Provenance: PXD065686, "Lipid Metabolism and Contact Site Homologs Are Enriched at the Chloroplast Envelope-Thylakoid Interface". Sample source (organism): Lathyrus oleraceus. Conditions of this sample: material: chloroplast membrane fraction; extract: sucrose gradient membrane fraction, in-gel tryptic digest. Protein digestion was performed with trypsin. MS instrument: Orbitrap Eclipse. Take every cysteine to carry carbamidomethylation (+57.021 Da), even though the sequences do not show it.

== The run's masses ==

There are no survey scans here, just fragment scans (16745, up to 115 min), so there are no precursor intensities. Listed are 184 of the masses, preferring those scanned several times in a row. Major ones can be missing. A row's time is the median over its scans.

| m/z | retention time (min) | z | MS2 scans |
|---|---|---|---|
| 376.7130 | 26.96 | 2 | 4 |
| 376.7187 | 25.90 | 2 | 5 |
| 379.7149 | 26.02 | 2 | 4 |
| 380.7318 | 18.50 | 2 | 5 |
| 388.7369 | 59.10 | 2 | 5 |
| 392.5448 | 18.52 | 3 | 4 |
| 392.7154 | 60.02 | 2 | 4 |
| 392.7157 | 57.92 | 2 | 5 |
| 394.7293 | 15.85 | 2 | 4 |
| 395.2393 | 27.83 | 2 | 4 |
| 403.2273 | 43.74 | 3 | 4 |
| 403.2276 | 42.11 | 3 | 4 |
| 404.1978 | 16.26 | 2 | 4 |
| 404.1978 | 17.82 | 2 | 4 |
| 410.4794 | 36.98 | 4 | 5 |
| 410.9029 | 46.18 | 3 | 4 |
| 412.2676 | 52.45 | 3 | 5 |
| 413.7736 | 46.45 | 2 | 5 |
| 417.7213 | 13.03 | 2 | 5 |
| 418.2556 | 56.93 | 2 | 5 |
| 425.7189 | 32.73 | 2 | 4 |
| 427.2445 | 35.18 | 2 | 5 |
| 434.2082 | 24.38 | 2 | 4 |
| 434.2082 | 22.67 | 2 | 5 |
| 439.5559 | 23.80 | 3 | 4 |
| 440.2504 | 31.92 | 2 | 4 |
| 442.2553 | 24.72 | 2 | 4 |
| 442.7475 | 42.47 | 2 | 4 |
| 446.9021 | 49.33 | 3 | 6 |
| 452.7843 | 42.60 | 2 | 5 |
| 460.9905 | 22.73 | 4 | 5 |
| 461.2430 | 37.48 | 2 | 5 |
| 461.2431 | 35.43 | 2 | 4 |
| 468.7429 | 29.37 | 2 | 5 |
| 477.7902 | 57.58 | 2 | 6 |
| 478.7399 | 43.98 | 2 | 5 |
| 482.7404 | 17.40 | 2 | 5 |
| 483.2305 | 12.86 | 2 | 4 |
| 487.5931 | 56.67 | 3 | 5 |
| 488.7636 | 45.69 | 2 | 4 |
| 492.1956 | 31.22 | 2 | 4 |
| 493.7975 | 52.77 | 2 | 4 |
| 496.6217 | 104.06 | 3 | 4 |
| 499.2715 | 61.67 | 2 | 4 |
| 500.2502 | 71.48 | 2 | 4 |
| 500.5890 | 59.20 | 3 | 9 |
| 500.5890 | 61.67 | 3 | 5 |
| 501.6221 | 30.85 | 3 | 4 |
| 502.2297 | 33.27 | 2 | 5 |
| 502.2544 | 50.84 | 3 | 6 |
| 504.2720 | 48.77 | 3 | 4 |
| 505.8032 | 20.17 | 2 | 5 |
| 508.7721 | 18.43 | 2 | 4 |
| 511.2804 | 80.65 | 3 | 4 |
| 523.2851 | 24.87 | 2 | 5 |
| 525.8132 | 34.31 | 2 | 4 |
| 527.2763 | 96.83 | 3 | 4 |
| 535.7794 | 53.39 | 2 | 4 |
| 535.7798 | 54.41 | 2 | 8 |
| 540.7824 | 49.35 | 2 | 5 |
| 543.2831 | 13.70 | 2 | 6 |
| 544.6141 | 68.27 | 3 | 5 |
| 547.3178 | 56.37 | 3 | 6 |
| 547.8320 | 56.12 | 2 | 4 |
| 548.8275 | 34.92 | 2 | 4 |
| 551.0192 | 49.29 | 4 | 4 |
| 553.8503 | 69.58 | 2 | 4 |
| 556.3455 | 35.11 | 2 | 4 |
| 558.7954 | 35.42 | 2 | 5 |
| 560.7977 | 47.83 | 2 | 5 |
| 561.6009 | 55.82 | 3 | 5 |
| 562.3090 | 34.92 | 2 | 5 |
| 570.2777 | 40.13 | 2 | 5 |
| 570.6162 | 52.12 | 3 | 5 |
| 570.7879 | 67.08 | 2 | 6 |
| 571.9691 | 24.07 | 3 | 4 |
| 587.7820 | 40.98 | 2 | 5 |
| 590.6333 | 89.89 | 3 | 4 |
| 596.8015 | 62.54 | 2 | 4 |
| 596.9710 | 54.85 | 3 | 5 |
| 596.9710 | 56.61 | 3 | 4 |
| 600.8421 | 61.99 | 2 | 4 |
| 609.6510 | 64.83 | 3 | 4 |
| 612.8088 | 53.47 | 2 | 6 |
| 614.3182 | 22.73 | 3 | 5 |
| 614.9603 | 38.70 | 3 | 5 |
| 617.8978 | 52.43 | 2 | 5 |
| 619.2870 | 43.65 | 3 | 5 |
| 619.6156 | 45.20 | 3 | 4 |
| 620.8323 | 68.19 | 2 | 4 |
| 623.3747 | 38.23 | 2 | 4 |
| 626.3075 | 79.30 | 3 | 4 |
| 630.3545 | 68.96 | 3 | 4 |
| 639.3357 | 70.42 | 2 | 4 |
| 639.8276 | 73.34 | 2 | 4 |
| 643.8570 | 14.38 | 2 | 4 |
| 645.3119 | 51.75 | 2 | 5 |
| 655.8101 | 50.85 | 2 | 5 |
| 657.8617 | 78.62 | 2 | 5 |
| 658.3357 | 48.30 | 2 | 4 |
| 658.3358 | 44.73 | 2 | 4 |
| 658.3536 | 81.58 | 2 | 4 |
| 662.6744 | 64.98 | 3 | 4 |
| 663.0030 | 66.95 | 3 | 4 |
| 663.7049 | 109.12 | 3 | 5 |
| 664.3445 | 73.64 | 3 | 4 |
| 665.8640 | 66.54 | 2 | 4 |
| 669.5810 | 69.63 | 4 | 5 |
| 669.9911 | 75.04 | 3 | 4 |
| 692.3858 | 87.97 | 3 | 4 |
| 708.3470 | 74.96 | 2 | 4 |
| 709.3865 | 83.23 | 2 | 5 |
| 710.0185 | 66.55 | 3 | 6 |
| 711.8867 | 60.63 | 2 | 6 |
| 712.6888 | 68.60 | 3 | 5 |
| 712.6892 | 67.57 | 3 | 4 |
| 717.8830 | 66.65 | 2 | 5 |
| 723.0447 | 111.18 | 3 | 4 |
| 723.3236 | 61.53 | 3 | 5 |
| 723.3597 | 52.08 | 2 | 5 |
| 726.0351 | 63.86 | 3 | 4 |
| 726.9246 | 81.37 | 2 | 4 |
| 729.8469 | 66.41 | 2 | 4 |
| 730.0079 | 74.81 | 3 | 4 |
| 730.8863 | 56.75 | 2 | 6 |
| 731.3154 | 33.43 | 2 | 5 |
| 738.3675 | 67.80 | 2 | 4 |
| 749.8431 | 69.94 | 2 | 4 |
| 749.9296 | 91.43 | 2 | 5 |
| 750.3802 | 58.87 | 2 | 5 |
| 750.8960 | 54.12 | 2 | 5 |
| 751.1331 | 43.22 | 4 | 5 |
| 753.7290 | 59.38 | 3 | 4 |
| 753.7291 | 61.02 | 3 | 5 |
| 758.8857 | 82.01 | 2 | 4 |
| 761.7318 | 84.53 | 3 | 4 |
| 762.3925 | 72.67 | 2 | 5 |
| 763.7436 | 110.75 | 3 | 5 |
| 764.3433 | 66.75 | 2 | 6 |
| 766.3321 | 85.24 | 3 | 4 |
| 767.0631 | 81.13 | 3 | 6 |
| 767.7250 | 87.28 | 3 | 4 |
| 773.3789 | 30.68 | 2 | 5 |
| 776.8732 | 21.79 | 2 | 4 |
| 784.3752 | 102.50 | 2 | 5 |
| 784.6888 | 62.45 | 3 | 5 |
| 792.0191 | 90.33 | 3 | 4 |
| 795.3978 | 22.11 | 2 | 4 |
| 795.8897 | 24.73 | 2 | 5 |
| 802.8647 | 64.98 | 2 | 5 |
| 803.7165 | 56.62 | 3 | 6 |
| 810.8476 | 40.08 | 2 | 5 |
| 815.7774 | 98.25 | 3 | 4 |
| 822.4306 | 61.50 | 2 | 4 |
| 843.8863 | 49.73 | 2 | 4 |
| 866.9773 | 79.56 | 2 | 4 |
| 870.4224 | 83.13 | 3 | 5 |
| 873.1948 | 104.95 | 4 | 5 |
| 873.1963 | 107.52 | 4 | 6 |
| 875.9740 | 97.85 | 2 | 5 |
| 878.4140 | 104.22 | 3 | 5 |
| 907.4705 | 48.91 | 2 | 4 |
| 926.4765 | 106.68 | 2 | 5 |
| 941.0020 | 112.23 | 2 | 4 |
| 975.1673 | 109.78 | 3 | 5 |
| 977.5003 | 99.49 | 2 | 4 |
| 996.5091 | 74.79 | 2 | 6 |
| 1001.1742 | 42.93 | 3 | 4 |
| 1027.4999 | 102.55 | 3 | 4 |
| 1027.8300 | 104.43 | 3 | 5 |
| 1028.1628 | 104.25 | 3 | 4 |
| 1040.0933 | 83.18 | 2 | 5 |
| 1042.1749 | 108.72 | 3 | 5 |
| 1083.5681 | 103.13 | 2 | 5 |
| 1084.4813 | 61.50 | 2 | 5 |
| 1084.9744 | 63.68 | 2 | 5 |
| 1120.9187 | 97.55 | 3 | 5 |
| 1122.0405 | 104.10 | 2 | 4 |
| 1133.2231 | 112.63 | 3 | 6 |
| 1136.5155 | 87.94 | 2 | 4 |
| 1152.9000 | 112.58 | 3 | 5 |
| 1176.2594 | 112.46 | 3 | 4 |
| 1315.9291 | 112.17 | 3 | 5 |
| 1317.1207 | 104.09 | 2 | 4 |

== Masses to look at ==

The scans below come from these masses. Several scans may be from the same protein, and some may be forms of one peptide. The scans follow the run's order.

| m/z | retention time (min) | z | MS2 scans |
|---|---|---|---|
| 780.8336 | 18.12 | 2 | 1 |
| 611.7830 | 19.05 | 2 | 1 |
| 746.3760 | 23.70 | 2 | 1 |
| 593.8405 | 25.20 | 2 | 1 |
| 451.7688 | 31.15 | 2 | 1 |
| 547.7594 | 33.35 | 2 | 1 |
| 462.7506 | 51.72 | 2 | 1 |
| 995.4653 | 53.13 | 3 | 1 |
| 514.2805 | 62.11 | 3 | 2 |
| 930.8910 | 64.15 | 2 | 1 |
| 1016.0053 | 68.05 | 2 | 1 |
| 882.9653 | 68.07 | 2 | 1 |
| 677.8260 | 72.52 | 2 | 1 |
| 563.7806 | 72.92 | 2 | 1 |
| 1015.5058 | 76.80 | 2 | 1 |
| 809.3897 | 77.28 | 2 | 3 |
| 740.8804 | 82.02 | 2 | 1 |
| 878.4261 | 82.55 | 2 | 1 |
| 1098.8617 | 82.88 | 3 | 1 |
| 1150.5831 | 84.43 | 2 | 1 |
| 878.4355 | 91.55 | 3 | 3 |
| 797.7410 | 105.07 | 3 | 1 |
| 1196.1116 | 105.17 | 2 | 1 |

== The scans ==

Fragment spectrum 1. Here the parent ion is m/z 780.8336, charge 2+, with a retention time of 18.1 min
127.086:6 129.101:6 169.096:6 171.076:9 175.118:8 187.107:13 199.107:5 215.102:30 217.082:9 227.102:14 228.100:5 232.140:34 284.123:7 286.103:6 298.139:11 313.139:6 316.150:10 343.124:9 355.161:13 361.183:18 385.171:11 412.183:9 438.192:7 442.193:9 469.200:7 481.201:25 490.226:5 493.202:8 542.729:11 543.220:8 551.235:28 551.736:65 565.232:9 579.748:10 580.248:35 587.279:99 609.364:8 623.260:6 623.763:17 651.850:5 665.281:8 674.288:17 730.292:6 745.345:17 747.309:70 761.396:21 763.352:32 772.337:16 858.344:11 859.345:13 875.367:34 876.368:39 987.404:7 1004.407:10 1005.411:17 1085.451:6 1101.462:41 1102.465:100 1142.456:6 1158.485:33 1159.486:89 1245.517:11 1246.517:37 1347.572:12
Leading candidate: VDTSGPEQCPEEGR
Reliability: near certain, 99%
Protein: L-ascorbate peroxidase (KIW84_052616, A0A9D4WQH1)
Annotated peaks: 587.279 is y5, 747.309 is y6, 1101.462 is y9, 232.140 is y2, 875.367 is y7, 1158.485 is y10, 215.102 is b2, 551.235 is y9^2, 361.183 is y3, 227.102 is int. PE, 355.161 is int. PEQ, 187.107 is a2, 298.139 is b3-H2O, 858.344 is y7-NH3, 1245.517 is y11, 385.171 is b4-H2O, 579.748 is y10^2, 316.150 is b3, 1004.407 is y8, 412.183 is int. GPEQ, 442.193 is b5-H2O, 217.082 is int. DT, 175.118 is y1, 284.123 is int. GPE, 438.192 is y7^2, 623.260 is y11^2, 199.107 is int. PE-CO, 490.226 is y4

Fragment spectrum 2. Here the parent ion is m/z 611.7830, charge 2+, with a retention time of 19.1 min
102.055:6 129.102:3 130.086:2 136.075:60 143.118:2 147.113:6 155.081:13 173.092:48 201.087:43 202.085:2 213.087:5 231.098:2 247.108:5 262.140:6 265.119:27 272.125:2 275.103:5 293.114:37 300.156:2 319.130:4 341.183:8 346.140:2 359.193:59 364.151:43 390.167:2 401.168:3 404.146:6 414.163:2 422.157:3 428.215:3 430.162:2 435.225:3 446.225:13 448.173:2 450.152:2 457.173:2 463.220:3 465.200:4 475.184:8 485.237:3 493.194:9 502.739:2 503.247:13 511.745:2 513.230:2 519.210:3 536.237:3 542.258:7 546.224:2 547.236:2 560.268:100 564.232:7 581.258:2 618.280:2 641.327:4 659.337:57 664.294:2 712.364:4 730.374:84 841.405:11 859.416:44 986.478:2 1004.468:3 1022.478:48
Leading candidate: AEYEAVGGSPDK
Reliability: near certain, 99%
Protein: L-ascorbate peroxidase (KIW84_052616, A0A9D4WQH1)
Annotated peaks: 560.268 is y6, 730.374 is y8, 136.075 is immonium Y, 359.193 is y3, 659.337 is y7, 173.092 is a2, 1022.478 is y10, 859.416 is y9, 364.151 is b3, 201.087 is b2, 293.114 is int. EY, 265.119 is int. EY-CO, 503.247 is y5, 446.225 is y4, 841.405 is y9-H2O, 493.194 is b4, 341.183 is y3-H2O, 475.184 is b4-H2O, 564.232 is b5, 542.258 is y6-H2O, 404.146 is int. EYE-H2O, 262.140 is y2, 102.055 is immonium E, 147.113 is y1, 275.103 is int. EY-H2O, 213.087 is int. PD, 712.364 is y8-H2O, 641.327 is y7-H2O, 465.200 is a4, 1004.468 is y10-H2O, 485.237 is y5-H2O, 536.237 is a5, 129.102 is y1-H2O, 422.157 is int. EYE, 428.215 is y4-H2O, 463.220 is int. YEAV, 346.140 is b3-H2O, 272.125 is y6-NH3^2, 130.086 is y1-NH3, 546.224 is b5-H2O, 300.156 is int. EAV, 511.745 is y10^2, 502.739 is y10-H2O^2

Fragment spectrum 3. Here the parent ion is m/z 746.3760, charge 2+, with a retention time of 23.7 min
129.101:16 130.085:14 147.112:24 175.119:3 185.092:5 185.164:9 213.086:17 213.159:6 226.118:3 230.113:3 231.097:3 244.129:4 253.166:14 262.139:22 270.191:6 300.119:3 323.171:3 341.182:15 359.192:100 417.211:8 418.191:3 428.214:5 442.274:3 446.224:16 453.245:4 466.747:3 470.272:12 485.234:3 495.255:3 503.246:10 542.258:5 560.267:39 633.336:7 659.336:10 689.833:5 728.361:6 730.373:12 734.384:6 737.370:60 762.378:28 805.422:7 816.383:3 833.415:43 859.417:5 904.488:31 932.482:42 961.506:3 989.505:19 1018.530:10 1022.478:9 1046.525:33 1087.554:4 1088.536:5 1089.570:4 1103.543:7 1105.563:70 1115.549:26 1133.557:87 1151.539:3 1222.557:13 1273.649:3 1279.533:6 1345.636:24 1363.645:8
Relative to scan 2, this peptide measures about 269.19 Da heavier. Shared peaks include scan 2's y3, y4, y5, y6, y7, y8, y9 and y10. Shifted by that mass: scan 2's b2 to 470.272 (b4 here), b3 to 633.336 (b5 here), b4 to 762.378 (b6 here), b5 to 833.415 (b7 here).
Leading candidate: IRAEYEAVGGSPDK
Reliability: near certain, 99%
Protein: L-ascorbate peroxidase (KIW84_052616, A0A9D4WQH1)
Annotated peaks: 359.192 is y3, 1133.557 is b11, 1105.563 is a11, 737.370 is parent-H2O^2, 833.415 is b7, 932.482 is b8, 560.267 is y6, 1046.525 is b10, 904.488 is a8, 762.378 is b6, 1115.549 is b11-H2O, 147.112 is y1, 1345.636 is b13, 262.139 is y2, 989.505 is b9, 213.086 is int. PD, 129.101 is y1-H2O, 446.224 is y4, 341.182 is y3-H2O, 253.166 is b2-NH3, 130.085 is y1-NH3, 1222.557 is y12, 730.373 is y8, 470.272 is b4, 659.336 is y7, 1018.530 is a10, 503.246 is y5, 1022.478 is y10, 417.211 is b7^2, 805.422 is a7, 633.336 is b5, 734.384 is a6, 270.191 is b2, 185.092 is int. SP, 542.258 is y6-H2O, 859.417 is y9, 428.214 is y4-H2O, 689.833 is y13^2, 453.245 is b4-NH3, 244.129 is y2-H2O, 300.119 is int. SPD, 961.506 is a9, 816.383 is b7-NH3, 485.234 is y5-H2O, 442.274 is a4, 466.747 is b8^2, 495.255 is b9^2

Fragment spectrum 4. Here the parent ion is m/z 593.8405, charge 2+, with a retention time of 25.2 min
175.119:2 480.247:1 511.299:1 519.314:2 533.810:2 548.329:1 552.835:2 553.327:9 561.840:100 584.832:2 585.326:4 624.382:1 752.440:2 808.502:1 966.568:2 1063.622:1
Leading candidate: RSAPVLQM(+15.99)IR
Reliability: very likely, 90%
Protein: Thylakoid membrane protein slr0575 (KIW84_011567, A0A9D5BFD0)
Annotated peaks: 561.840 is parent-CH4SO^2, 585.326 is parent-NH3^2, 175.119 is y1, 966.568 is y9-CH4SO, 584.832 is parent-H2O^2, 752.440 is b7, 624.382 is b6, 808.502 is y7-CH4SO, 511.299 is b5

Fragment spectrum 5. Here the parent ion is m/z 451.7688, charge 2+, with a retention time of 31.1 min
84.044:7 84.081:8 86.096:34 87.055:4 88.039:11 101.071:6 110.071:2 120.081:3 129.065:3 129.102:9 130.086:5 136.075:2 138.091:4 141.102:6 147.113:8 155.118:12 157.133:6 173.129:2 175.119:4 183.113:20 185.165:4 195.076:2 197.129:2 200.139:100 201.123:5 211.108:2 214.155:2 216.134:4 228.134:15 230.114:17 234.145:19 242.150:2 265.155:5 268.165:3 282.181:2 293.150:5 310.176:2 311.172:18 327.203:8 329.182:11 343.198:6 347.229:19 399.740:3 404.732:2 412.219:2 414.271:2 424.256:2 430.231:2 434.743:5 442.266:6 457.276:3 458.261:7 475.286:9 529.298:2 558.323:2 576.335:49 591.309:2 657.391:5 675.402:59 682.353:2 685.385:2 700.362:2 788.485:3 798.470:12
Leading candidate: NLVTQISK
Reliability: near certain, 99%
Protein: Inactive ATP-dependent zinc metalloprotease FTSHI 5 (KIW84_063900, A0A9D4WB26)
Annotated peaks: 200.139 is a2, 675.402 is y6, 576.335 is y5, 86.096 is immonium L/I, 183.113 is int. VT-H2O, 347.229 is y3, 234.145 is y2, 311.172 is int. VTQ-H2O, 230.114 is int. TQ, 228.134 is b2, 329.182 is int. VTQ, 129.102 is y1-H2O, 475.286 is y4, 147.113 is y1, 327.203 is b3, 84.081 is immonium K-NH3, 84.044 is immonium Q-NH3, 458.261 is y4-NH3, 442.266 is int. LVTQ, 101.071 is immonium Q, 343.198 is int. TQI, 657.391 is y6-H2O, 130.086 is y1-NH3, 201.123 is int. VT, 216.134 is y2-H2O, 87.055 is a1, 457.276 is y4-H2O, 788.485 is y7, 430.231 is int. TQIS, 558.323 is y5-H2O, 214.155 is int. QI-CO, 310.176 is b3-NH3, 211.108 is b2-NH3, 242.150 is int. QI, 173.129 is int. VT-CO

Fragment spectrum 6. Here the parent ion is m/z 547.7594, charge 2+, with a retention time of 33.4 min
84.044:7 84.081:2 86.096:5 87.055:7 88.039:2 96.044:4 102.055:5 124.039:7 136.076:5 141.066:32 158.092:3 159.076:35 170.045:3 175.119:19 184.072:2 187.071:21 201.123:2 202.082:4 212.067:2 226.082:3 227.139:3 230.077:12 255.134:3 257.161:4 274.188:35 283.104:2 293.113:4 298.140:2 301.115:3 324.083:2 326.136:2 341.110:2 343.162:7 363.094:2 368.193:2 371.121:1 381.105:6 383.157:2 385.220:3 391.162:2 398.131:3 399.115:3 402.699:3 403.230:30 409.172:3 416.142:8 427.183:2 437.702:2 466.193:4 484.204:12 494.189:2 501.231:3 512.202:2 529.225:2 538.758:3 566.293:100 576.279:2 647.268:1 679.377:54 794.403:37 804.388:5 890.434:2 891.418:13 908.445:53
Leading candidate: GENDLYEVR
Reliability: near certain, 99%
Protein: Thylakoid membrane protein slr0575 (KIW84_011567, A0A9D5BFD0)
Annotated peaks: 566.293 is y4, 679.377 is y5, 908.445 is y7, 794.403 is y6, 159.076 is a2, 274.188 is y2, 403.230 is y3, 187.071 is b2, 175.119 is y1, 891.418 is y7-NH3, 230.077 is int. ND, 416.142 is b4, 84.044 is immonium E-H2O, 343.162 is int. NDL, 87.055 is immonium N, 136.076 is immonium Y, 86.096 is immonium L/I, 102.055 is immonium E, 202.082 is int. ND-CO, 257.161 is y2-NH3, 293.113 is int. YE, 301.115 is b3, 501.231 is a5, 398.131 is b4-H2O, 385.220 is y3-H2O, 399.115 is b4-NH3, 158.092 is y1-NH3, 538.758 is parent-H2O^2, 283.104 is b3-H2O, 88.039 is immonium D, 890.434 is y7-H2O, 512.202 is b5-NH3, 529.225 is b5

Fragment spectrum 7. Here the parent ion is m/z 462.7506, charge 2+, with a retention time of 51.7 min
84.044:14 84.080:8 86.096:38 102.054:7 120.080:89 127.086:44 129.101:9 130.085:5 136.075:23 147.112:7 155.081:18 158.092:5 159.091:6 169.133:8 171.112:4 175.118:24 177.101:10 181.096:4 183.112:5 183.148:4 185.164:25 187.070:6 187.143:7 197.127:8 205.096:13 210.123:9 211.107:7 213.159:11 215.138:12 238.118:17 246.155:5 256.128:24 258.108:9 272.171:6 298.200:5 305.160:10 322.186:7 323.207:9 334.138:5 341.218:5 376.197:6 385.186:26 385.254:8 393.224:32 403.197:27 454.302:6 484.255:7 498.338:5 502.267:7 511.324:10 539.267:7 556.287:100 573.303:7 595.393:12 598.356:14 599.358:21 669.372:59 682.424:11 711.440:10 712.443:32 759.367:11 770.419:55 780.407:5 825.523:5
Leading candidate: GPTLYAFR
Reliability: near certain, 99%
Protein: Copper chaperone (KIW84_074344, A0A9D4VTZ0)
Annotated peaks: 556.287 is y4, 120.080 is immonium F, 669.372 is y5, 770.419 is y6, 127.086 is a2, 86.096 is immonium L/I, 393.224 is y3, 175.118 is y1, 256.128 is b3, 136.075 is immonium Y, 155.081 is b2, 238.118 is b3-H2O, 215.138 is int. TL, 305.160 is y2-NH3, 197.127 is int. TL-H2O, 322.186 is y2, 187.143 is int. TL-CO, 539.267 is y4-NH3, 376.197 is y3-NH3, 158.092 is y1-NH3

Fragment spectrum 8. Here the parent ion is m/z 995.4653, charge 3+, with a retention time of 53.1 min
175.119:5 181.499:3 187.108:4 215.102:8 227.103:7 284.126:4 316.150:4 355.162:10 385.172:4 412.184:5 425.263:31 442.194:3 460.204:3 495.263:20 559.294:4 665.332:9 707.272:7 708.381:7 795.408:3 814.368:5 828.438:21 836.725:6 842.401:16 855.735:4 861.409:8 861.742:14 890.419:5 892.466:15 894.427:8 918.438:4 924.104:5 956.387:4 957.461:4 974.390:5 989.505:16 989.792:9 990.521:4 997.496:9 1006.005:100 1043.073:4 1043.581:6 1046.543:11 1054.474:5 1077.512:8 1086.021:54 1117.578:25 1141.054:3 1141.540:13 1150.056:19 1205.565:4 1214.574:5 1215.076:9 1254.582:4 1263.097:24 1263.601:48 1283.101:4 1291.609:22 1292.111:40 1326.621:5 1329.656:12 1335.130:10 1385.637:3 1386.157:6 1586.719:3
Compared with scan 1, this peptide measures about 1423.72 Da heavier. Shared peaks include scan 1's b2, b3 and y1. Moved by the same mass, divided by the ion's charge: that scan's y7^2 to 1150.056 (y21^2 here), y9^2 to 1263.097 (y23^2 here), y10^2 to 1291.609 (y24^2 here), y11^2 to 1335.130 (y25^2 here).
Leading candidate: VDTSGPEQCPEEGRLPDAGPPSPADHLR
Reliability: near certain, 99%
Protein: L-ascorbate peroxidase (KIW84_052616, A0A9D4WQH1)
Annotated peaks: 1006.005 is y19^2, 1086.021 is y20^2, 1263.601 is y23^2+i, 1292.111 is y24^2+i, 425.263 is y3, 1117.578 is y11, 1263.097 is y23^2, 1291.609 is y24^2, 828.438 is y16^2, 495.263 is y9^2, 1150.056 is y21^2, 989.505 is y9, 892.466 is y8, 1141.540 is y21-NH3^2, 1329.656 is y13, 1046.543 is y10, 355.162 is int. PEQ, 1335.130 is y25^2, 1215.076 is y22^2+i, 997.496 is y19-NH3^2, 989.792 is parent-NH3^3, 665.332 is y13^2, 1077.512 is y20-NH3^2, 215.102 is b2, 708.381 is y6, 227.103 is int. PE, 814.368 is b8, 175.119 is y1, 924.104 is y26^3, 974.390 is b9, 1214.574 is y22^2, 1326.621 is y25-NH3^2, 412.184 is int. GPEQ, 890.419 is y25^3, 956.387 is b9-H2O, 1254.582 is y23-NH3^2, 316.150 is b3, 1205.565 is y22-H2O^2, 187.108 is a2, 559.294 is y11^2, 284.126 is int. GPE, 1283.101 is y24-NH3^2, 385.172 is b4-H2O, 795.408 is y7, 460.204 is b5, 1385.637 is y26^2, 1141.054 is y21-H2O^2, 442.194 is b5-H2O

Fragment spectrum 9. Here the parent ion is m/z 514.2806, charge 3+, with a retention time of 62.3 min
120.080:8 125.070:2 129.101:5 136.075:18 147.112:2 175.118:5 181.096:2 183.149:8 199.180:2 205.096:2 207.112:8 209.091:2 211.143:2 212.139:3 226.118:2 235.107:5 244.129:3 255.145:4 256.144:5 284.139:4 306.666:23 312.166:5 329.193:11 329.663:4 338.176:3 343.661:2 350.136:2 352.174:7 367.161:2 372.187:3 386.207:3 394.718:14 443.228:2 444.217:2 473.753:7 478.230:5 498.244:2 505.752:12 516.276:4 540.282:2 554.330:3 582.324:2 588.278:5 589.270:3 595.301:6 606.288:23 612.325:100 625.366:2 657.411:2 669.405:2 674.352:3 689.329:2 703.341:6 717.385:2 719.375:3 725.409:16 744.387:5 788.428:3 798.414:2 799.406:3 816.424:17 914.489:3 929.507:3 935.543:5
Leading candidate: YADKQPIIPWGPR
Reliability: near certain, 99%
Protein: Uncharacterized protein (KIW84_030279, A0A9D5AZ73)
Annotated peaks: 612.325 is y5, 306.666 is y5^2, 606.288 is b5, 136.075 is immonium Y, 816.424 is b7, 725.409 is y6, 329.193 is y3, 207.112 is a2, 183.149 is int. PI-CO, 352.174 is b6^2, 703.341 is b6, 595.301 is y5-NH3, 256.144 is int. PW-CO, 588.278 is b5-H2O, 478.230 is b4, 235.107 is b2, 175.118 is y1, 312.166 is y3-NH3, 935.543 is y8, 284.139 is int. PW, 255.145 is y2-NH3, 929.507 is b8, 372.187 is int. DKQ, 244.129 is int. DK, 788.428 is a7, 211.143 is int. PI, 798.414 is b7-H2O, 498.244 is y4-NH3, 350.136 is b3, 343.661 is b6-NH3^2, 226.118 is int. QP

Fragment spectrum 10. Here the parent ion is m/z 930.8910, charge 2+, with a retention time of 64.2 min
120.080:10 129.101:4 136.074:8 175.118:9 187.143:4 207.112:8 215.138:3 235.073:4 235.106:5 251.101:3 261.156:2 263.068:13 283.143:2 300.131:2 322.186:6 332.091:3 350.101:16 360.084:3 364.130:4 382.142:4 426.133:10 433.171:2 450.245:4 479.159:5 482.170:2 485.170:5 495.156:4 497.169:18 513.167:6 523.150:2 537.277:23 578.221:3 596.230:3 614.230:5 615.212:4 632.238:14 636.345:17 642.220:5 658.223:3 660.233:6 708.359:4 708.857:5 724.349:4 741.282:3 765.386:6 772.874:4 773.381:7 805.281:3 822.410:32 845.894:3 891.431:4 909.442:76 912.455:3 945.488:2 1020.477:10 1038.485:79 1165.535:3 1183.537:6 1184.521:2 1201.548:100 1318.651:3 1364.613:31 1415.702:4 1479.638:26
Leading candidate: FSM(+15.99)DYYESGEVSQFR
Reliability: near certain, 99%
Protein: Copper chaperone (KIW84_074344, A0A9D4VTZ0)
Annotated peaks: 1201.548 is y10, 1038.485 is y9, 909.442 is y8, 822.410 is y7, 1364.613 is y11, 1479.638 is y12, 537.277 is y4, 497.169 is b4, 636.345 is y5, 350.101 is int. SM(+15.99)D, 632.238 is a5, 263.068 is int. M(+15.99)D, 426.133 is int. M(+15.99)DY, 120.080 is immonium F, 1020.477 is y9-H2O, 175.118 is y1, 207.112 is a2, 136.074 is immonium Y, 765.386 is y6, 322.186 is y2, 513.167 is int. SM(+15.99)DY, 660.233 is b5, 1183.537 is y10-H2O, 642.220 is b5-H2O, 479.159 is b4-H2O, 235.106 is b2, 235.073 is int. SM(+15.99), 382.142 is b3, 891.431 is y8-H2O, 450.245 is y3, 364.130 is b3-H2O, 596.230 is b5-CH4SO, 332.091 is int. SM(+15.99)D-H2O, 805.281 is b6-H2O, 1184.521 is y10-NH3, 433.171 is b4-CH4SO

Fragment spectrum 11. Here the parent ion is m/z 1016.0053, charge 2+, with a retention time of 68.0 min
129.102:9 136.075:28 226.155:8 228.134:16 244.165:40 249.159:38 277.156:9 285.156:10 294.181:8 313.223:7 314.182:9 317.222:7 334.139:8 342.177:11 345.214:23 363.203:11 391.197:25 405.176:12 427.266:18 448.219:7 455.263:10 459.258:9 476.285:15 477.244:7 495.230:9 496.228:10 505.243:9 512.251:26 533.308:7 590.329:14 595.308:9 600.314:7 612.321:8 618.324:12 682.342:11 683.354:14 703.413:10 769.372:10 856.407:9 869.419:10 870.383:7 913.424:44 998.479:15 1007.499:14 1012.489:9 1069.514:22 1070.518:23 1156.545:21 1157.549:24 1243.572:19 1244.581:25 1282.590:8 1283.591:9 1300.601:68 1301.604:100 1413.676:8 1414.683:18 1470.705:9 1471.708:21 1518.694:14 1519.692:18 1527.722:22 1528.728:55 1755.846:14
Leading candidate: YIGGLGGIGSSGVGSSSSYTPK
Reliability: near certain, 99%
Protein: Ftsh-like protease (ftsh11, Q6A167)
Annotated peaks: 1301.604 is y14+i, 1300.601 is y14, 913.424 is y9, 244.165 is y2, 249.159 is a2, 136.075 is immonium Y, 1244.581 is y13+i, 391.197 is b4, 1157.549 is y12+i, 345.214 is y3, 1070.518 is y11+i, 1069.514 is y11, 1527.722 is y17, 1156.545 is y12, 1243.572 is y13, 228.134 is int. IGG, 1007.499 is parent-NH3^2, 590.329 is a7, 618.324 is b7, 682.342 is y6, 363.203 is a4, 769.372 is y7, 869.419 is y20-NH3^2, 285.156 is int. GGLG, 1283.591 is y14-H2O+i, 1470.705 is y16, 1012.489 is y10, 277.156 is b2, 129.102 is y1-H2O, 595.308 is y5, 856.407 is y8, 1413.676 is y15, 1282.590 is y14-H2O, 226.155 is y2-H2O, 600.314 is b7-H2O

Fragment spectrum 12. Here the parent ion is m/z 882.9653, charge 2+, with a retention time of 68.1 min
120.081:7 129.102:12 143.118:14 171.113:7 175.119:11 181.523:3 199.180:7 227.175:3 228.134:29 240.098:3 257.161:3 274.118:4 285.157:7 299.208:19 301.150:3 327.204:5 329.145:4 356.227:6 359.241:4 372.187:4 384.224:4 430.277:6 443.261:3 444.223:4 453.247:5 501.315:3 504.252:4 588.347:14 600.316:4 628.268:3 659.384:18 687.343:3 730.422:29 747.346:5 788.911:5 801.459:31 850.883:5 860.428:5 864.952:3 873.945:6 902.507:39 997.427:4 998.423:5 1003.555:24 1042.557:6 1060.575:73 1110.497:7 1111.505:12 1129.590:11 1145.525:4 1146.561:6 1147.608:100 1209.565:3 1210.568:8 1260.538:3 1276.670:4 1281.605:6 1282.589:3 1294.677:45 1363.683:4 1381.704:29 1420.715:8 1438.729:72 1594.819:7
Leading candidate: AVGVGSFSGTTAAASAAAIR
Reliability: near certain, 99%
Protein: Protein root UVB sensitive 5 (KIW84_034206, A0A9D4Y0P6)
Annotated peaks: 1147.608 is y13, 1060.575 is y12, 1438.729 is y16, 1294.677 is y14, 902.507 is y10, 801.459 is y9, 730.422 is y8, 1381.704 is y15, 228.134 is b3, 1003.555 is y11, 299.208 is a4, 659.384 is y7, 143.118 is a2, 588.347 is y6, 1129.590 is y13-H2O, 175.119 is y1, 1420.715 is y16-H2O, 171.113 is b2, 120.081 is immonium F, 1594.819 is y18, 356.227 is a5, 1042.557 is y12-H2O, 430.277 is y4, 327.204 is b4, 788.911 is y18-H2O^2, 453.247 is b6-H2O, 359.241 is y3, 384.224 is b5, 600.316 is b7-H2O, 1276.670 is y14-H2O, 687.343 is b8-H2O, 501.315 is y5, 301.150 is int. GVGS

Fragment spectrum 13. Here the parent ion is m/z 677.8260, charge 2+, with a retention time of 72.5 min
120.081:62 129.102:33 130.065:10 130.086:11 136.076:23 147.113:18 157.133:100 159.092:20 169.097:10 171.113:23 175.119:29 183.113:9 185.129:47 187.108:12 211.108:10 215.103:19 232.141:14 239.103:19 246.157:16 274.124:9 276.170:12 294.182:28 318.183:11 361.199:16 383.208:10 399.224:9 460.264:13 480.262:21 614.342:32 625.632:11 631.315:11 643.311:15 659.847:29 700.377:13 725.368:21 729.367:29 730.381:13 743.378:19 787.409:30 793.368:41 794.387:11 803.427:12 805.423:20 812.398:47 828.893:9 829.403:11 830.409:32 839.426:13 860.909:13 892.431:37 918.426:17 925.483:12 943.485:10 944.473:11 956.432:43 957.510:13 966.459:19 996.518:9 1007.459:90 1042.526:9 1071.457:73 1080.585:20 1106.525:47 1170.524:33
Leading candidate: ALVDYDAM(+15.99)VWR
Reliability: near certain, 99%
Protein: AB hydrolase-1 domain-containing protein (KIW84_042865, A0A9D5AN98)
Annotated peaks: 157.133 is a2, 1007.459 is y8-CH4SO, 1071.457 is y8, 1106.525 is y9-CH4SO, 185.129 is b2, 956.432 is y7, 793.368 is y6, 892.431 is y7-CH4SO, 1170.524 is y9, 614.342 is y5-CH4SO, 175.119 is y1, 729.367 is y6-CH4SO, 136.076 is immonium Y, 159.092 is immonium W, 361.199 is y2, 460.264 is y3, 399.224 is b4

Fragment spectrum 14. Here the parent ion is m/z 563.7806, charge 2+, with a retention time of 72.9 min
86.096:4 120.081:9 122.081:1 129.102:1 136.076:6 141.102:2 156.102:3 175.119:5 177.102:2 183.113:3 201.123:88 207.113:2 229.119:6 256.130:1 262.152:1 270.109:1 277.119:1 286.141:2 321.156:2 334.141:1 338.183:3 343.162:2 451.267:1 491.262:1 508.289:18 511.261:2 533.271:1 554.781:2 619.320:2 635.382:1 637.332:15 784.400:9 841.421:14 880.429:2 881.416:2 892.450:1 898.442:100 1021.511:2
Leading candidate: DIGGFEGLYR
Reliability: near certain, 99%
Protein: Inactive ATP-dependent zinc metalloprotease FTSHI 5 (KIW84_063900, A0A9D4WB26)
Annotated peaks: 898.442 is y8, 201.123 is a2, 508.289 is y4, 637.332 is y5, 841.421 is y7, 120.081 is immonium F, 784.400 is y6, 229.119 is b2, 136.076 is immonium Y, 175.119 is y1, 86.096 is immonium L/I, 338.183 is y2, 321.156 is y2-NH3, 554.781 is parent-H2O^2, 343.162 is b4, 286.141 is b3, 881.416 is y8-NH3, 619.320 is y5-H2O, 880.429 is y8-H2O, 277.119 is int. FE, 491.262 is y4-NH3, 451.267 is y3, 334.141 is int. GFE

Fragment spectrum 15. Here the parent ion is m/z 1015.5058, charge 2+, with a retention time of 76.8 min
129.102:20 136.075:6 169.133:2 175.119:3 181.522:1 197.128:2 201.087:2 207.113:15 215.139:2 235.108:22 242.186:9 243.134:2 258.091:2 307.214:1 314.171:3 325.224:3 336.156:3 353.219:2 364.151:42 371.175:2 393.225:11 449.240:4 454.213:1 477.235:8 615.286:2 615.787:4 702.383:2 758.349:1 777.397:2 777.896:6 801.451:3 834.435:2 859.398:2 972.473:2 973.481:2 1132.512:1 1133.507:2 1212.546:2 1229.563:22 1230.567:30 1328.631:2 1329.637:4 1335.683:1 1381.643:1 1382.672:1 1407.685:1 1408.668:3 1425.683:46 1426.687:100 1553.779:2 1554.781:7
Leading candidate: YAELKPVPCLTYSDAFR
Reliability: near certain, 99%
Protein: Thylakoid membrane protein slr0575 (KIW84_011567, A0A9D5BFD0)
Annotated peaks: 1425.683 is y12, 364.151 is b3, 1230.567 is y10+i, 1229.563 is y10, 235.108 is b2, 207.113 is a2, 393.225 is y3, 242.186 is int. LK, 477.235 is b4, 136.075 is immonium Y, 449.240 is a4, 801.451 is b7, 1408.668 is y12-NH3, 314.171 is int. AEL, 325.224 is int. KPV, 175.119 is y1, 336.156 is a3, 702.383 is b6, 1553.779 is y13, 243.134 is int. EL, 197.128 is int. PV, 1328.631 is y11, 201.087 is int. AE, 777.397 is y13^2, 169.133 is int. PV-CO, 859.398 is y7, 258.091 is int. PC, 1212.546 is y10-NH3, 1133.507 is y9+i, 973.481 is y8+i, 615.286 is y10^2, 371.175 is int. PCL, 215.139 is int. LT, 972.473 is y8, 758.349 is y6, 1132.512 is y9, 454.213 is int. PVPC, 1407.685 is y12-H2O

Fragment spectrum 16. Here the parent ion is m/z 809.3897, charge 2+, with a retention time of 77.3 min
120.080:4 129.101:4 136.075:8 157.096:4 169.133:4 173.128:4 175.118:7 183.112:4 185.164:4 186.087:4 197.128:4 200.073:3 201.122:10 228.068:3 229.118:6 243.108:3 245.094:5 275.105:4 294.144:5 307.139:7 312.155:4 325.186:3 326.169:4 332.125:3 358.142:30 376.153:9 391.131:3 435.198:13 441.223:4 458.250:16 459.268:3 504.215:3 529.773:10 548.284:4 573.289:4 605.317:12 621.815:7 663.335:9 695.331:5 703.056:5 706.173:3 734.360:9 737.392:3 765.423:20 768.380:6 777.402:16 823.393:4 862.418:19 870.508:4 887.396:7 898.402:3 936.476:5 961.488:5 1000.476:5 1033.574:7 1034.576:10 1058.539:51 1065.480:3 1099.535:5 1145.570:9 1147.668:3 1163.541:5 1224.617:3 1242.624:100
Leading candidate: EVM(+15.99)PSPVQEFPWR
Reliability: near certain, 99%
Protein: Embryo defective 1273 (KIW84_060512, A0A9D5A5A8)
Annotated peaks: 1242.624 is y10, 1058.539 is y8, 358.142 is b3-H2O, 862.418 is y6, 458.250 is y3, 605.317 is y4, 201.122 is a2, 529.773 is y8^2, 376.153 is b3, 1145.570 is y9, 734.360 is y5, 663.335 is y11-CH4SO^2, 175.118 is y1, 621.815 is y10^2, 229.118 is b2, 245.094 is int. M(+15.99)P, 695.331 is y11^2, 961.488 is y7, 197.128 is int. PV, 120.080 is immonium F, 312.155 is b3-CH4SO, 573.289 is y9^2, 441.223 is y3-NH3, 169.133 is int. PV-CO, 1224.617 is y10-H2O, 332.125 is int. M(+15.99)PS, 325.186 is int. PVQ

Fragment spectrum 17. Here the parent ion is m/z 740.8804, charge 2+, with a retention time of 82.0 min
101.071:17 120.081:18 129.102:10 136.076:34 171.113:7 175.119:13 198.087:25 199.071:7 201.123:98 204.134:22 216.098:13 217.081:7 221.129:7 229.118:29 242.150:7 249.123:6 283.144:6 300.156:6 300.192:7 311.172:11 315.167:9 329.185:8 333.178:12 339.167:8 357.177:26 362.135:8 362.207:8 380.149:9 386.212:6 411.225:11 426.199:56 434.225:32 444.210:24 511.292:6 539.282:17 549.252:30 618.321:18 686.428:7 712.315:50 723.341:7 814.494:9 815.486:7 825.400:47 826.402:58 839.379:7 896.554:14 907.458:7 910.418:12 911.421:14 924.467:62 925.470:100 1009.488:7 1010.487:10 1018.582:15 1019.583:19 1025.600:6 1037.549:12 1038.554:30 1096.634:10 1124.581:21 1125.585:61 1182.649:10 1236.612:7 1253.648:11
Leading candidate: DLQSIVLYDTEGK
Reliability: near certain, 99%
Protein: Copper chaperone (KIW84_074344, A0A9D4VTZ0)
Annotated peaks: 201.123 is a2, 924.467 is y8, 426.199 is b4-H2O, 712.315 is y6, 825.400 is y7, 136.076 is immonium Y, 434.225 is y4, 549.252 is y5, 229.118 is b2, 357.177 is b3, 198.087 is int. QS-H2O, 444.210 is b4, 204.134 is y2, 1124.581 is y10, 101.071 is immonium Q, 539.282 is b5-H2O, 216.098 is int. QS, 333.178 is y3, 1037.549 is y9, 129.102 is y1-H2O, 315.167 is y3-H2O, 339.167 is b3-H2O, 329.185 is a3, 217.081 is int. DT, 300.192 is int. SIV, 242.150 is int. LQ, 199.071 is int. DT-H2O

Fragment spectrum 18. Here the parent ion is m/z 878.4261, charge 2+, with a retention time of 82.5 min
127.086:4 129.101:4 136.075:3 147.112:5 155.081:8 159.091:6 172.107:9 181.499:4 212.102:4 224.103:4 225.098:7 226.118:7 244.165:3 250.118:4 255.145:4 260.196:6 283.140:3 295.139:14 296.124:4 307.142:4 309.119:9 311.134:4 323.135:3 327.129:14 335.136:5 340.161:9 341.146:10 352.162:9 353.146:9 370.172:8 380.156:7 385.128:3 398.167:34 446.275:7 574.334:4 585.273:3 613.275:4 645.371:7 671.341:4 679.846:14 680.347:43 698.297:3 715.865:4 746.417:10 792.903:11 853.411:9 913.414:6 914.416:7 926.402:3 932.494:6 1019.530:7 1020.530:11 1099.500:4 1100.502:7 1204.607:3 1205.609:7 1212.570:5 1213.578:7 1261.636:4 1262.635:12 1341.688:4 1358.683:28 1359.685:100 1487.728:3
Leading candidate: DGPGAPGGQSWTAQWLK
Reliability: near certain, 99%
Protein: L-ascorbate peroxidase (KIW84_052616, A0A9D4WQH1)
Annotated peaks: 398.167 is b5, 1358.683 is y12, 679.846 is y12^2, 327.129 is b4, 746.417 is y6, 309.119 is b4-H2O, 340.161 is int. PGGQ, 370.172 is a5, 1019.530 is y8, 446.275 is y3, 226.118 is int. PGA, 645.371 is y5, 380.156 is b5-H2O, 159.091 is immonium W, 932.494 is y7, 260.196 is y2, 147.112 is y1, 1261.636 is y11, 212.102 is int. GPG, 129.101 is y1-H2O, 574.334 is y4, 613.275 is int. PGGQSW, 1204.607 is y10, 283.140 is int. GPGA

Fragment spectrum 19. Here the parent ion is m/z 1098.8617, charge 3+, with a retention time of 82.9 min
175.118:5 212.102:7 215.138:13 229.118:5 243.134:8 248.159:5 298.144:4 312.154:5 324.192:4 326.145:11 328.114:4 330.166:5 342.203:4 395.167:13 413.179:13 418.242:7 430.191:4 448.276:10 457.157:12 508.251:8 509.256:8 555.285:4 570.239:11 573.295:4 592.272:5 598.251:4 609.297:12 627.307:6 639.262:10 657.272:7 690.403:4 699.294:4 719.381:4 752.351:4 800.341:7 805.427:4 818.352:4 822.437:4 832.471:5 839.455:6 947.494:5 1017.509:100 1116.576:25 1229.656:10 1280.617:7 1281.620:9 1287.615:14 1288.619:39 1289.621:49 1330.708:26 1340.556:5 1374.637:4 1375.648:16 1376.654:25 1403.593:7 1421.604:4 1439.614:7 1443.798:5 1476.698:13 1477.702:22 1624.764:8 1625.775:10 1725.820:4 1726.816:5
Leading candidate: AADSSTTTTSQSSDVPNNSITLVPDDEISITK
Reliability: very likely, 90%
Protein: Thylakoid membrane protein slr0575 (KIW84_011567, A0A9D5BFD0)
Annotated peaks: 1017.509 is y9, 1330.708 is y12, 1116.576 is y10, 413.179 is int. PNNS, 457.157 is int. PDDE, 570.239 is int. PDDEI, 326.145 is int. PNN, 448.276 is y4, 1229.656 is y11, 509.256 is y9^2, 657.272 is int. PDDEIS, 1280.617 is y24^2, 1439.614 is b15, 627.307 is int. PNNSIT, 330.166 is int. EIS, 1443.798 is y13, 312.154 is int. DVP, 1340.556 is b14, 248.159 is y2, 805.427 is y7, 1421.604 is b15-H2O, 690.403 is y6, 328.114 is int. PDD, 818.352 is b9-H2O

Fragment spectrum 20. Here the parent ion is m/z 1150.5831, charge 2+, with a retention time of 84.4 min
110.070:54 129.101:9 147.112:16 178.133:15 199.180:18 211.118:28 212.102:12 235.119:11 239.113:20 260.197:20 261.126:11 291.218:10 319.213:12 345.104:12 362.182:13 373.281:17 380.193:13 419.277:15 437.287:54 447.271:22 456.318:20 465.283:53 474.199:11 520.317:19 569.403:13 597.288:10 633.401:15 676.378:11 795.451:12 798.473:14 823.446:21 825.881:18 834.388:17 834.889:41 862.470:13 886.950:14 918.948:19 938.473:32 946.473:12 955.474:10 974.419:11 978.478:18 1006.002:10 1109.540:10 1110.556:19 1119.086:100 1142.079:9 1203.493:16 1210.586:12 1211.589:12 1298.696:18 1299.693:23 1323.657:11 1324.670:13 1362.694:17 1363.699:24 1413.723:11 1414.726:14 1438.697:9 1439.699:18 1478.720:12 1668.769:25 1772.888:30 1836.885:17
Leading candidate: unidentified

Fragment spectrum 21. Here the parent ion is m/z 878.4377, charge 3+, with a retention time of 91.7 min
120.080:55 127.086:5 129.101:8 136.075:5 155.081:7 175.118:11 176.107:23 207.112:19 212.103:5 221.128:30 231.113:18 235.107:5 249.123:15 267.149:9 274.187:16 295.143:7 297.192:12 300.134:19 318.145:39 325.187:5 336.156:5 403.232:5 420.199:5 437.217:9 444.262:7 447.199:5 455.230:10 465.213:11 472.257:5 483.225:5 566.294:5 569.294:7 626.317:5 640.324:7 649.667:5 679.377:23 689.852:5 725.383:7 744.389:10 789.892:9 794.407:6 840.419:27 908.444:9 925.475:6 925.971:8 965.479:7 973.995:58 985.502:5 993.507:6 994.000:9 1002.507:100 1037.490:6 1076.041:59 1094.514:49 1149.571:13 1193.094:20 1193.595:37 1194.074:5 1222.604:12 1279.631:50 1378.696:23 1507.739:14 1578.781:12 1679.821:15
Compared with scan 6, this peptide measures about 1538.79 Da heavier. Recurring here: that scan's y1, y2, y3, y4, y5, y6 and y7.
Leading candidate: FTSFFGPGITAEVGKGENDLYEVR
Reliability: near certain, 99%
Protein: Thylakoid membrane protein slr0575 (KIW84_011567, A0A9D5BFD0)
Annotated peaks: 1002.507 is y19^2, 1076.041 is y20^2, 973.995 is y18^2, 120.080 is immonium F, 1279.631 is y11, 1094.514 is y9, 318.145 is b3-H2O, 1193.595 is y22^2+i, 221.128 is a2, 840.419 is y15^2, 679.377 is y5, 1378.696 is y12, 1193.094 is y22^2, 207.112 is int. SF-CO, 231.113 is b2-H2O, 274.187 is y2, 249.123 is b2, 1679.821 is y15, 1507.739 is y13, 1149.571 is y21^2, 1578.781 is y14, 1222.604 is y10, 465.213 is b4-H2O, 175.118 is y1, 455.230 is a4, 789.892 is y14^2, 994.000 is y19-NH3^2, 908.444 is y7, 267.149 is int. FF-CO, 925.971 is y17^2+i, 965.479 is y18-NH3^2, 569.294 is int. PGITAE, 155.081 is int. GP, 295.143 is int. FF, 640.324 is y11^2, 993.507 is y19-H2O^2, 925.475 is y17^2, 794.407 is y6, 1037.490 is y8, 235.107 is int. SF, 566.294 is y4, 136.075 is immonium Y, 212.103 is int. GPG, 403.232 is y3, 325.187 is int. GPGI, 689.852 is y12^2, 483.225 is b4, 336.156 is b3, 127.086 is int. GP-CO

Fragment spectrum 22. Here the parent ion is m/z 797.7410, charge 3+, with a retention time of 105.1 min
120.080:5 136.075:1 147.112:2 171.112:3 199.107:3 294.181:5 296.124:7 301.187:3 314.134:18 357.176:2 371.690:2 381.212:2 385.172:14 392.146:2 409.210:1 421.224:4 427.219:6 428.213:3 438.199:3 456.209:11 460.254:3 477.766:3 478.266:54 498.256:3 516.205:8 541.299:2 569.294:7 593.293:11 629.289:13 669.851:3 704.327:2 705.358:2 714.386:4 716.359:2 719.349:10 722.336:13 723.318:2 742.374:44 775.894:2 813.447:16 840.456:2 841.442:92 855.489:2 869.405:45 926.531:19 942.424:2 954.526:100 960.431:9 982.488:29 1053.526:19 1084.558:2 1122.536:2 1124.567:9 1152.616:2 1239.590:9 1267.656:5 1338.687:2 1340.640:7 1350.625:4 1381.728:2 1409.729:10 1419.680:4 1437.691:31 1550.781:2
Leading candidate: RDEDLLVLPTDAALFEDPSFK
Reliability: near certain, 99%
Protein: L-ascorbate peroxidase (KIW84_052616, A0A9D4WQH1)
Annotated peaks: 954.526 is b8, 841.442 is b7, 478.266 is y4, 869.405 is y7, 742.374 is b6, 1437.691 is y13, 982.488 is y8, 1053.526 is y9, 926.531 is a8, 314.134 is int. PTD, 813.447 is a7, 385.172 is int. PTDA, 722.336 is y6, 629.289 is b5, 456.209 is int. PTDAA, 593.293 is y5, 1409.729 is b13, 719.349 is y13^2, 1124.567 is y10, 1239.590 is y11, 516.205 is b4, 296.124 is int. PTD-H2O, 1340.640 is y12, 569.294 is int. PTDAAL, 427.219 is int. LPTD, 120.080 is immonium F, 1267.656 is b11, 294.181 is y2, 421.224 is b7^2, 1419.680 is y13-H2O, 199.107 is int. PT, 460.254 is y4-H2O, 171.112 is int. PT-CO, 669.851 is b12^2, 477.766 is b8^2, 381.212 is y3, 371.690 is b6^2, 1381.728 is a13, 147.112 is y1, 1550.781 is y14, 1338.687 is b12, 775.894 is y14^2, 704.327 is y6-H2O, 392.146 is int. FED

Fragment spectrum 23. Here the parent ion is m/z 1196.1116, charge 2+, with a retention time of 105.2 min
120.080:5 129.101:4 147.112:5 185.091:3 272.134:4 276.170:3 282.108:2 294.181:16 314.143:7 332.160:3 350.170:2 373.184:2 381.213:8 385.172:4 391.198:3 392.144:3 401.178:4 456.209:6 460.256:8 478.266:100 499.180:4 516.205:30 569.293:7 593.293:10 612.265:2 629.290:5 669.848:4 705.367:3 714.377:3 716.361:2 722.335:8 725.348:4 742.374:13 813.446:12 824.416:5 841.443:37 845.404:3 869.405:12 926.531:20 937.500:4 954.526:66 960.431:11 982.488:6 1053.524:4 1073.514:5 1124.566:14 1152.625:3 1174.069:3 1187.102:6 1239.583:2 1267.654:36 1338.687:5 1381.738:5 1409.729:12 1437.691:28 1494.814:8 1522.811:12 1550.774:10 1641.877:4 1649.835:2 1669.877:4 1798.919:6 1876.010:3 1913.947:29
The same neutral mass as scan 22, in a different charge state and at about the same time. The peaks in common include that scan's y6, y7, y8, y9, y10, y11, y13 and y14.
Leading candidate: RDEDLLVLPTDAALFEDPSFK
Reliability: near certain, 99%
Protein: L-ascorbate peroxidase (KIW84_052616, A0A9D4WQH1)
Annotated peaks: 478.266 is y4, 954.526 is b8, 841.443 is b7, 1267.654 is b11, 516.205 is b4, 1913.947 is b17, 1437.691 is y13, 926.531 is a8, 294.181 is y2, 1124.566 is y10, 742.374 is b6, 1409.729 is b13, 813.446 is a7, 1522.811 is b14, 869.405 is y7, 1550.774 is y14, 593.293 is y5, 381.213 is y3, 460.256 is y4-H2O, 722.335 is y6, 1494.814 is a14, 569.293 is int. PTDAAL, 1187.102 is parent-H2O^2, 1798.919 is b16, 456.209 is int. PTDAA, 982.488 is y8, 629.290 is b5, 1381.738 is a13, 824.416 is b7-NH3, 1338.687 is b12, 120.080 is immonium F, 147.112 is y1, 1669.877 is b15, 272.134 is b2, 129.101 is y1-H2O, 385.172 is int. PTDA, 1053.524 is y9, 937.500 is b8-NH3, 401.178 is b3, 499.180 is b4-NH3, 725.348 is b6-NH3, 669.848 is b12^2, 1641.877 is a15, 714.377 is a6, 705.367 is b13^2, 332.160 is int. PSF, 185.091 is int. PS, 276.170 is y2-H2O, 1152.625 is b10, 392.144 is int. FED, 1876.010 is y17, 1649.835 is y15, 1239.583 is y11, 373.184 is a3, 612.265 is b5-NH3

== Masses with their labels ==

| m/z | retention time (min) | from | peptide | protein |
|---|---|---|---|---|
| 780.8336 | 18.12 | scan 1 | VDTSGPEQCPEEGR | L-ascorbate peroxidase (A0A9D4WQH1) |
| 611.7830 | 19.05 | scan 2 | AEYEAVGGSPDK | L-ascorbate peroxidase (A0A9D4WQH1) |
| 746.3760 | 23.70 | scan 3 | IRAEYEAVGGSPDK | L-ascorbate peroxidase (A0A9D4WQH1) |
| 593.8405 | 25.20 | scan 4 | RSAPVLQM(+15.99)IR | Thylakoid membrane protein slr0575 (A0A9D5BFD0) |
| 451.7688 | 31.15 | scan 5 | NLVTQISK | Inactive ATP-dependent zinc metalloprotease FTSHI 5 (A0A9D4WB26) |
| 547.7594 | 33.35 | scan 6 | GENDLYEVR | Thylakoid membrane protein slr0575 (A0A9D5BFD0) |
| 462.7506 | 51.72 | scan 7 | GPTLYAFR | Copper chaperone (A0A9D4VTZ0) |
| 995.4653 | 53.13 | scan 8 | VDTSGPEQCPEEGRLPDAGPPSPADHLR | L-ascorbate peroxidase (A0A9D4WQH1) |
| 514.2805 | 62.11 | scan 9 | YADKQPIIPWGPR | Uncharacterized protein (A0A9D5AZ73) |
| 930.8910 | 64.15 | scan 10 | FSM(+15.99)DYYESGEVSQFR | Copper chaperone (A0A9D4VTZ0) |
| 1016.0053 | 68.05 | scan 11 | YIGGLGGIGSSGVGSSSSYTPK | ftsh11 |
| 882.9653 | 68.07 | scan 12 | AVGVGSFSGTTAAASAAAIR | Protein root UVB sensitive 5 (A0A9D4Y0P6) |
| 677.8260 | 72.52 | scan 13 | ALVDYDAM(+15.99)VWR | AB hydrolase-1 domain-containing protein (A0A9D5AN98) |
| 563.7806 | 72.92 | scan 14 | DIGGFEGLYR | Inactive ATP-dependent zinc metalloprotease FTSHI 5 (A0A9D4WB26) |
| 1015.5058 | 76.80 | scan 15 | YAELKPVPCLTYSDAFR | Thylakoid membrane protein slr0575 (A0A9D5BFD0) |
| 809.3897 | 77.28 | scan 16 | EVM(+15.99)PSPVQEFPWR | Embryo defective 1273 (A0A9D5A5A8) |
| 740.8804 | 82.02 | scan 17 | DLQSIVLYDTEGK | Copper chaperone (A0A9D4VTZ0) |
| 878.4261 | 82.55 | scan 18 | DGPGAPGGQSWTAQWLK | L-ascorbate peroxidase (A0A9D4WQH1) |
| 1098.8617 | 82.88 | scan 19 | AADSSTTTTSQSSDVPNNSITLVPDDEISITK | Thylakoid membrane protein slr0575 (A0A9D5BFD0) |
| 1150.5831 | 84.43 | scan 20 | unlabelled | - |
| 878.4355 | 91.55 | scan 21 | FTSFFGPGITAEVGKGENDLYEVR | Thylakoid membrane protein slr0575 (A0A9D5BFD0) |
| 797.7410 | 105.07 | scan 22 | RDEDLLVLPTDAALFEDPSFK | L-ascorbate peroxidase (A0A9D4WQH1) |
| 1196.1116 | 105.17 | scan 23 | RDEDLLVLPTDAALFEDPSFK | L-ascorbate peroxidase (A0A9D4WQH1) |

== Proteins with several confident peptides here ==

- Scans 1, 2, 3, 8, 18, 22 and 23: 6 peptides of L-ascorbate peroxidase (KIW84_052616, A0A9D4WQH1). These scans cover residues 215-242, 284-300, 313-333 and 403-416 of its 442 residues.
- Scans 4, 6, 15, 19 and 21: 5 peptides of Thylakoid membrane protein slr0575 (KIW84_011567, A0A9D5BFD0). These scans cover residues 101-132, 183-199, 246-255 and 287-310 of its 322 residues.
- Scans 5 and 14: 2 peptides of Inactive ATP-dependent zinc metalloprotease FTSHI 5 (KIW84_063900, A0A9D4WB26). These scans cover residues 365-372 and 465-474 of its 1222 residues.
- Scans 7, 10 and 17: 3 peptides of Copper chaperone (KIW84_074344, A0A9D4VTZ0). These scans cover residues 238-245, 315-329 and 419-431 of its 540 residues.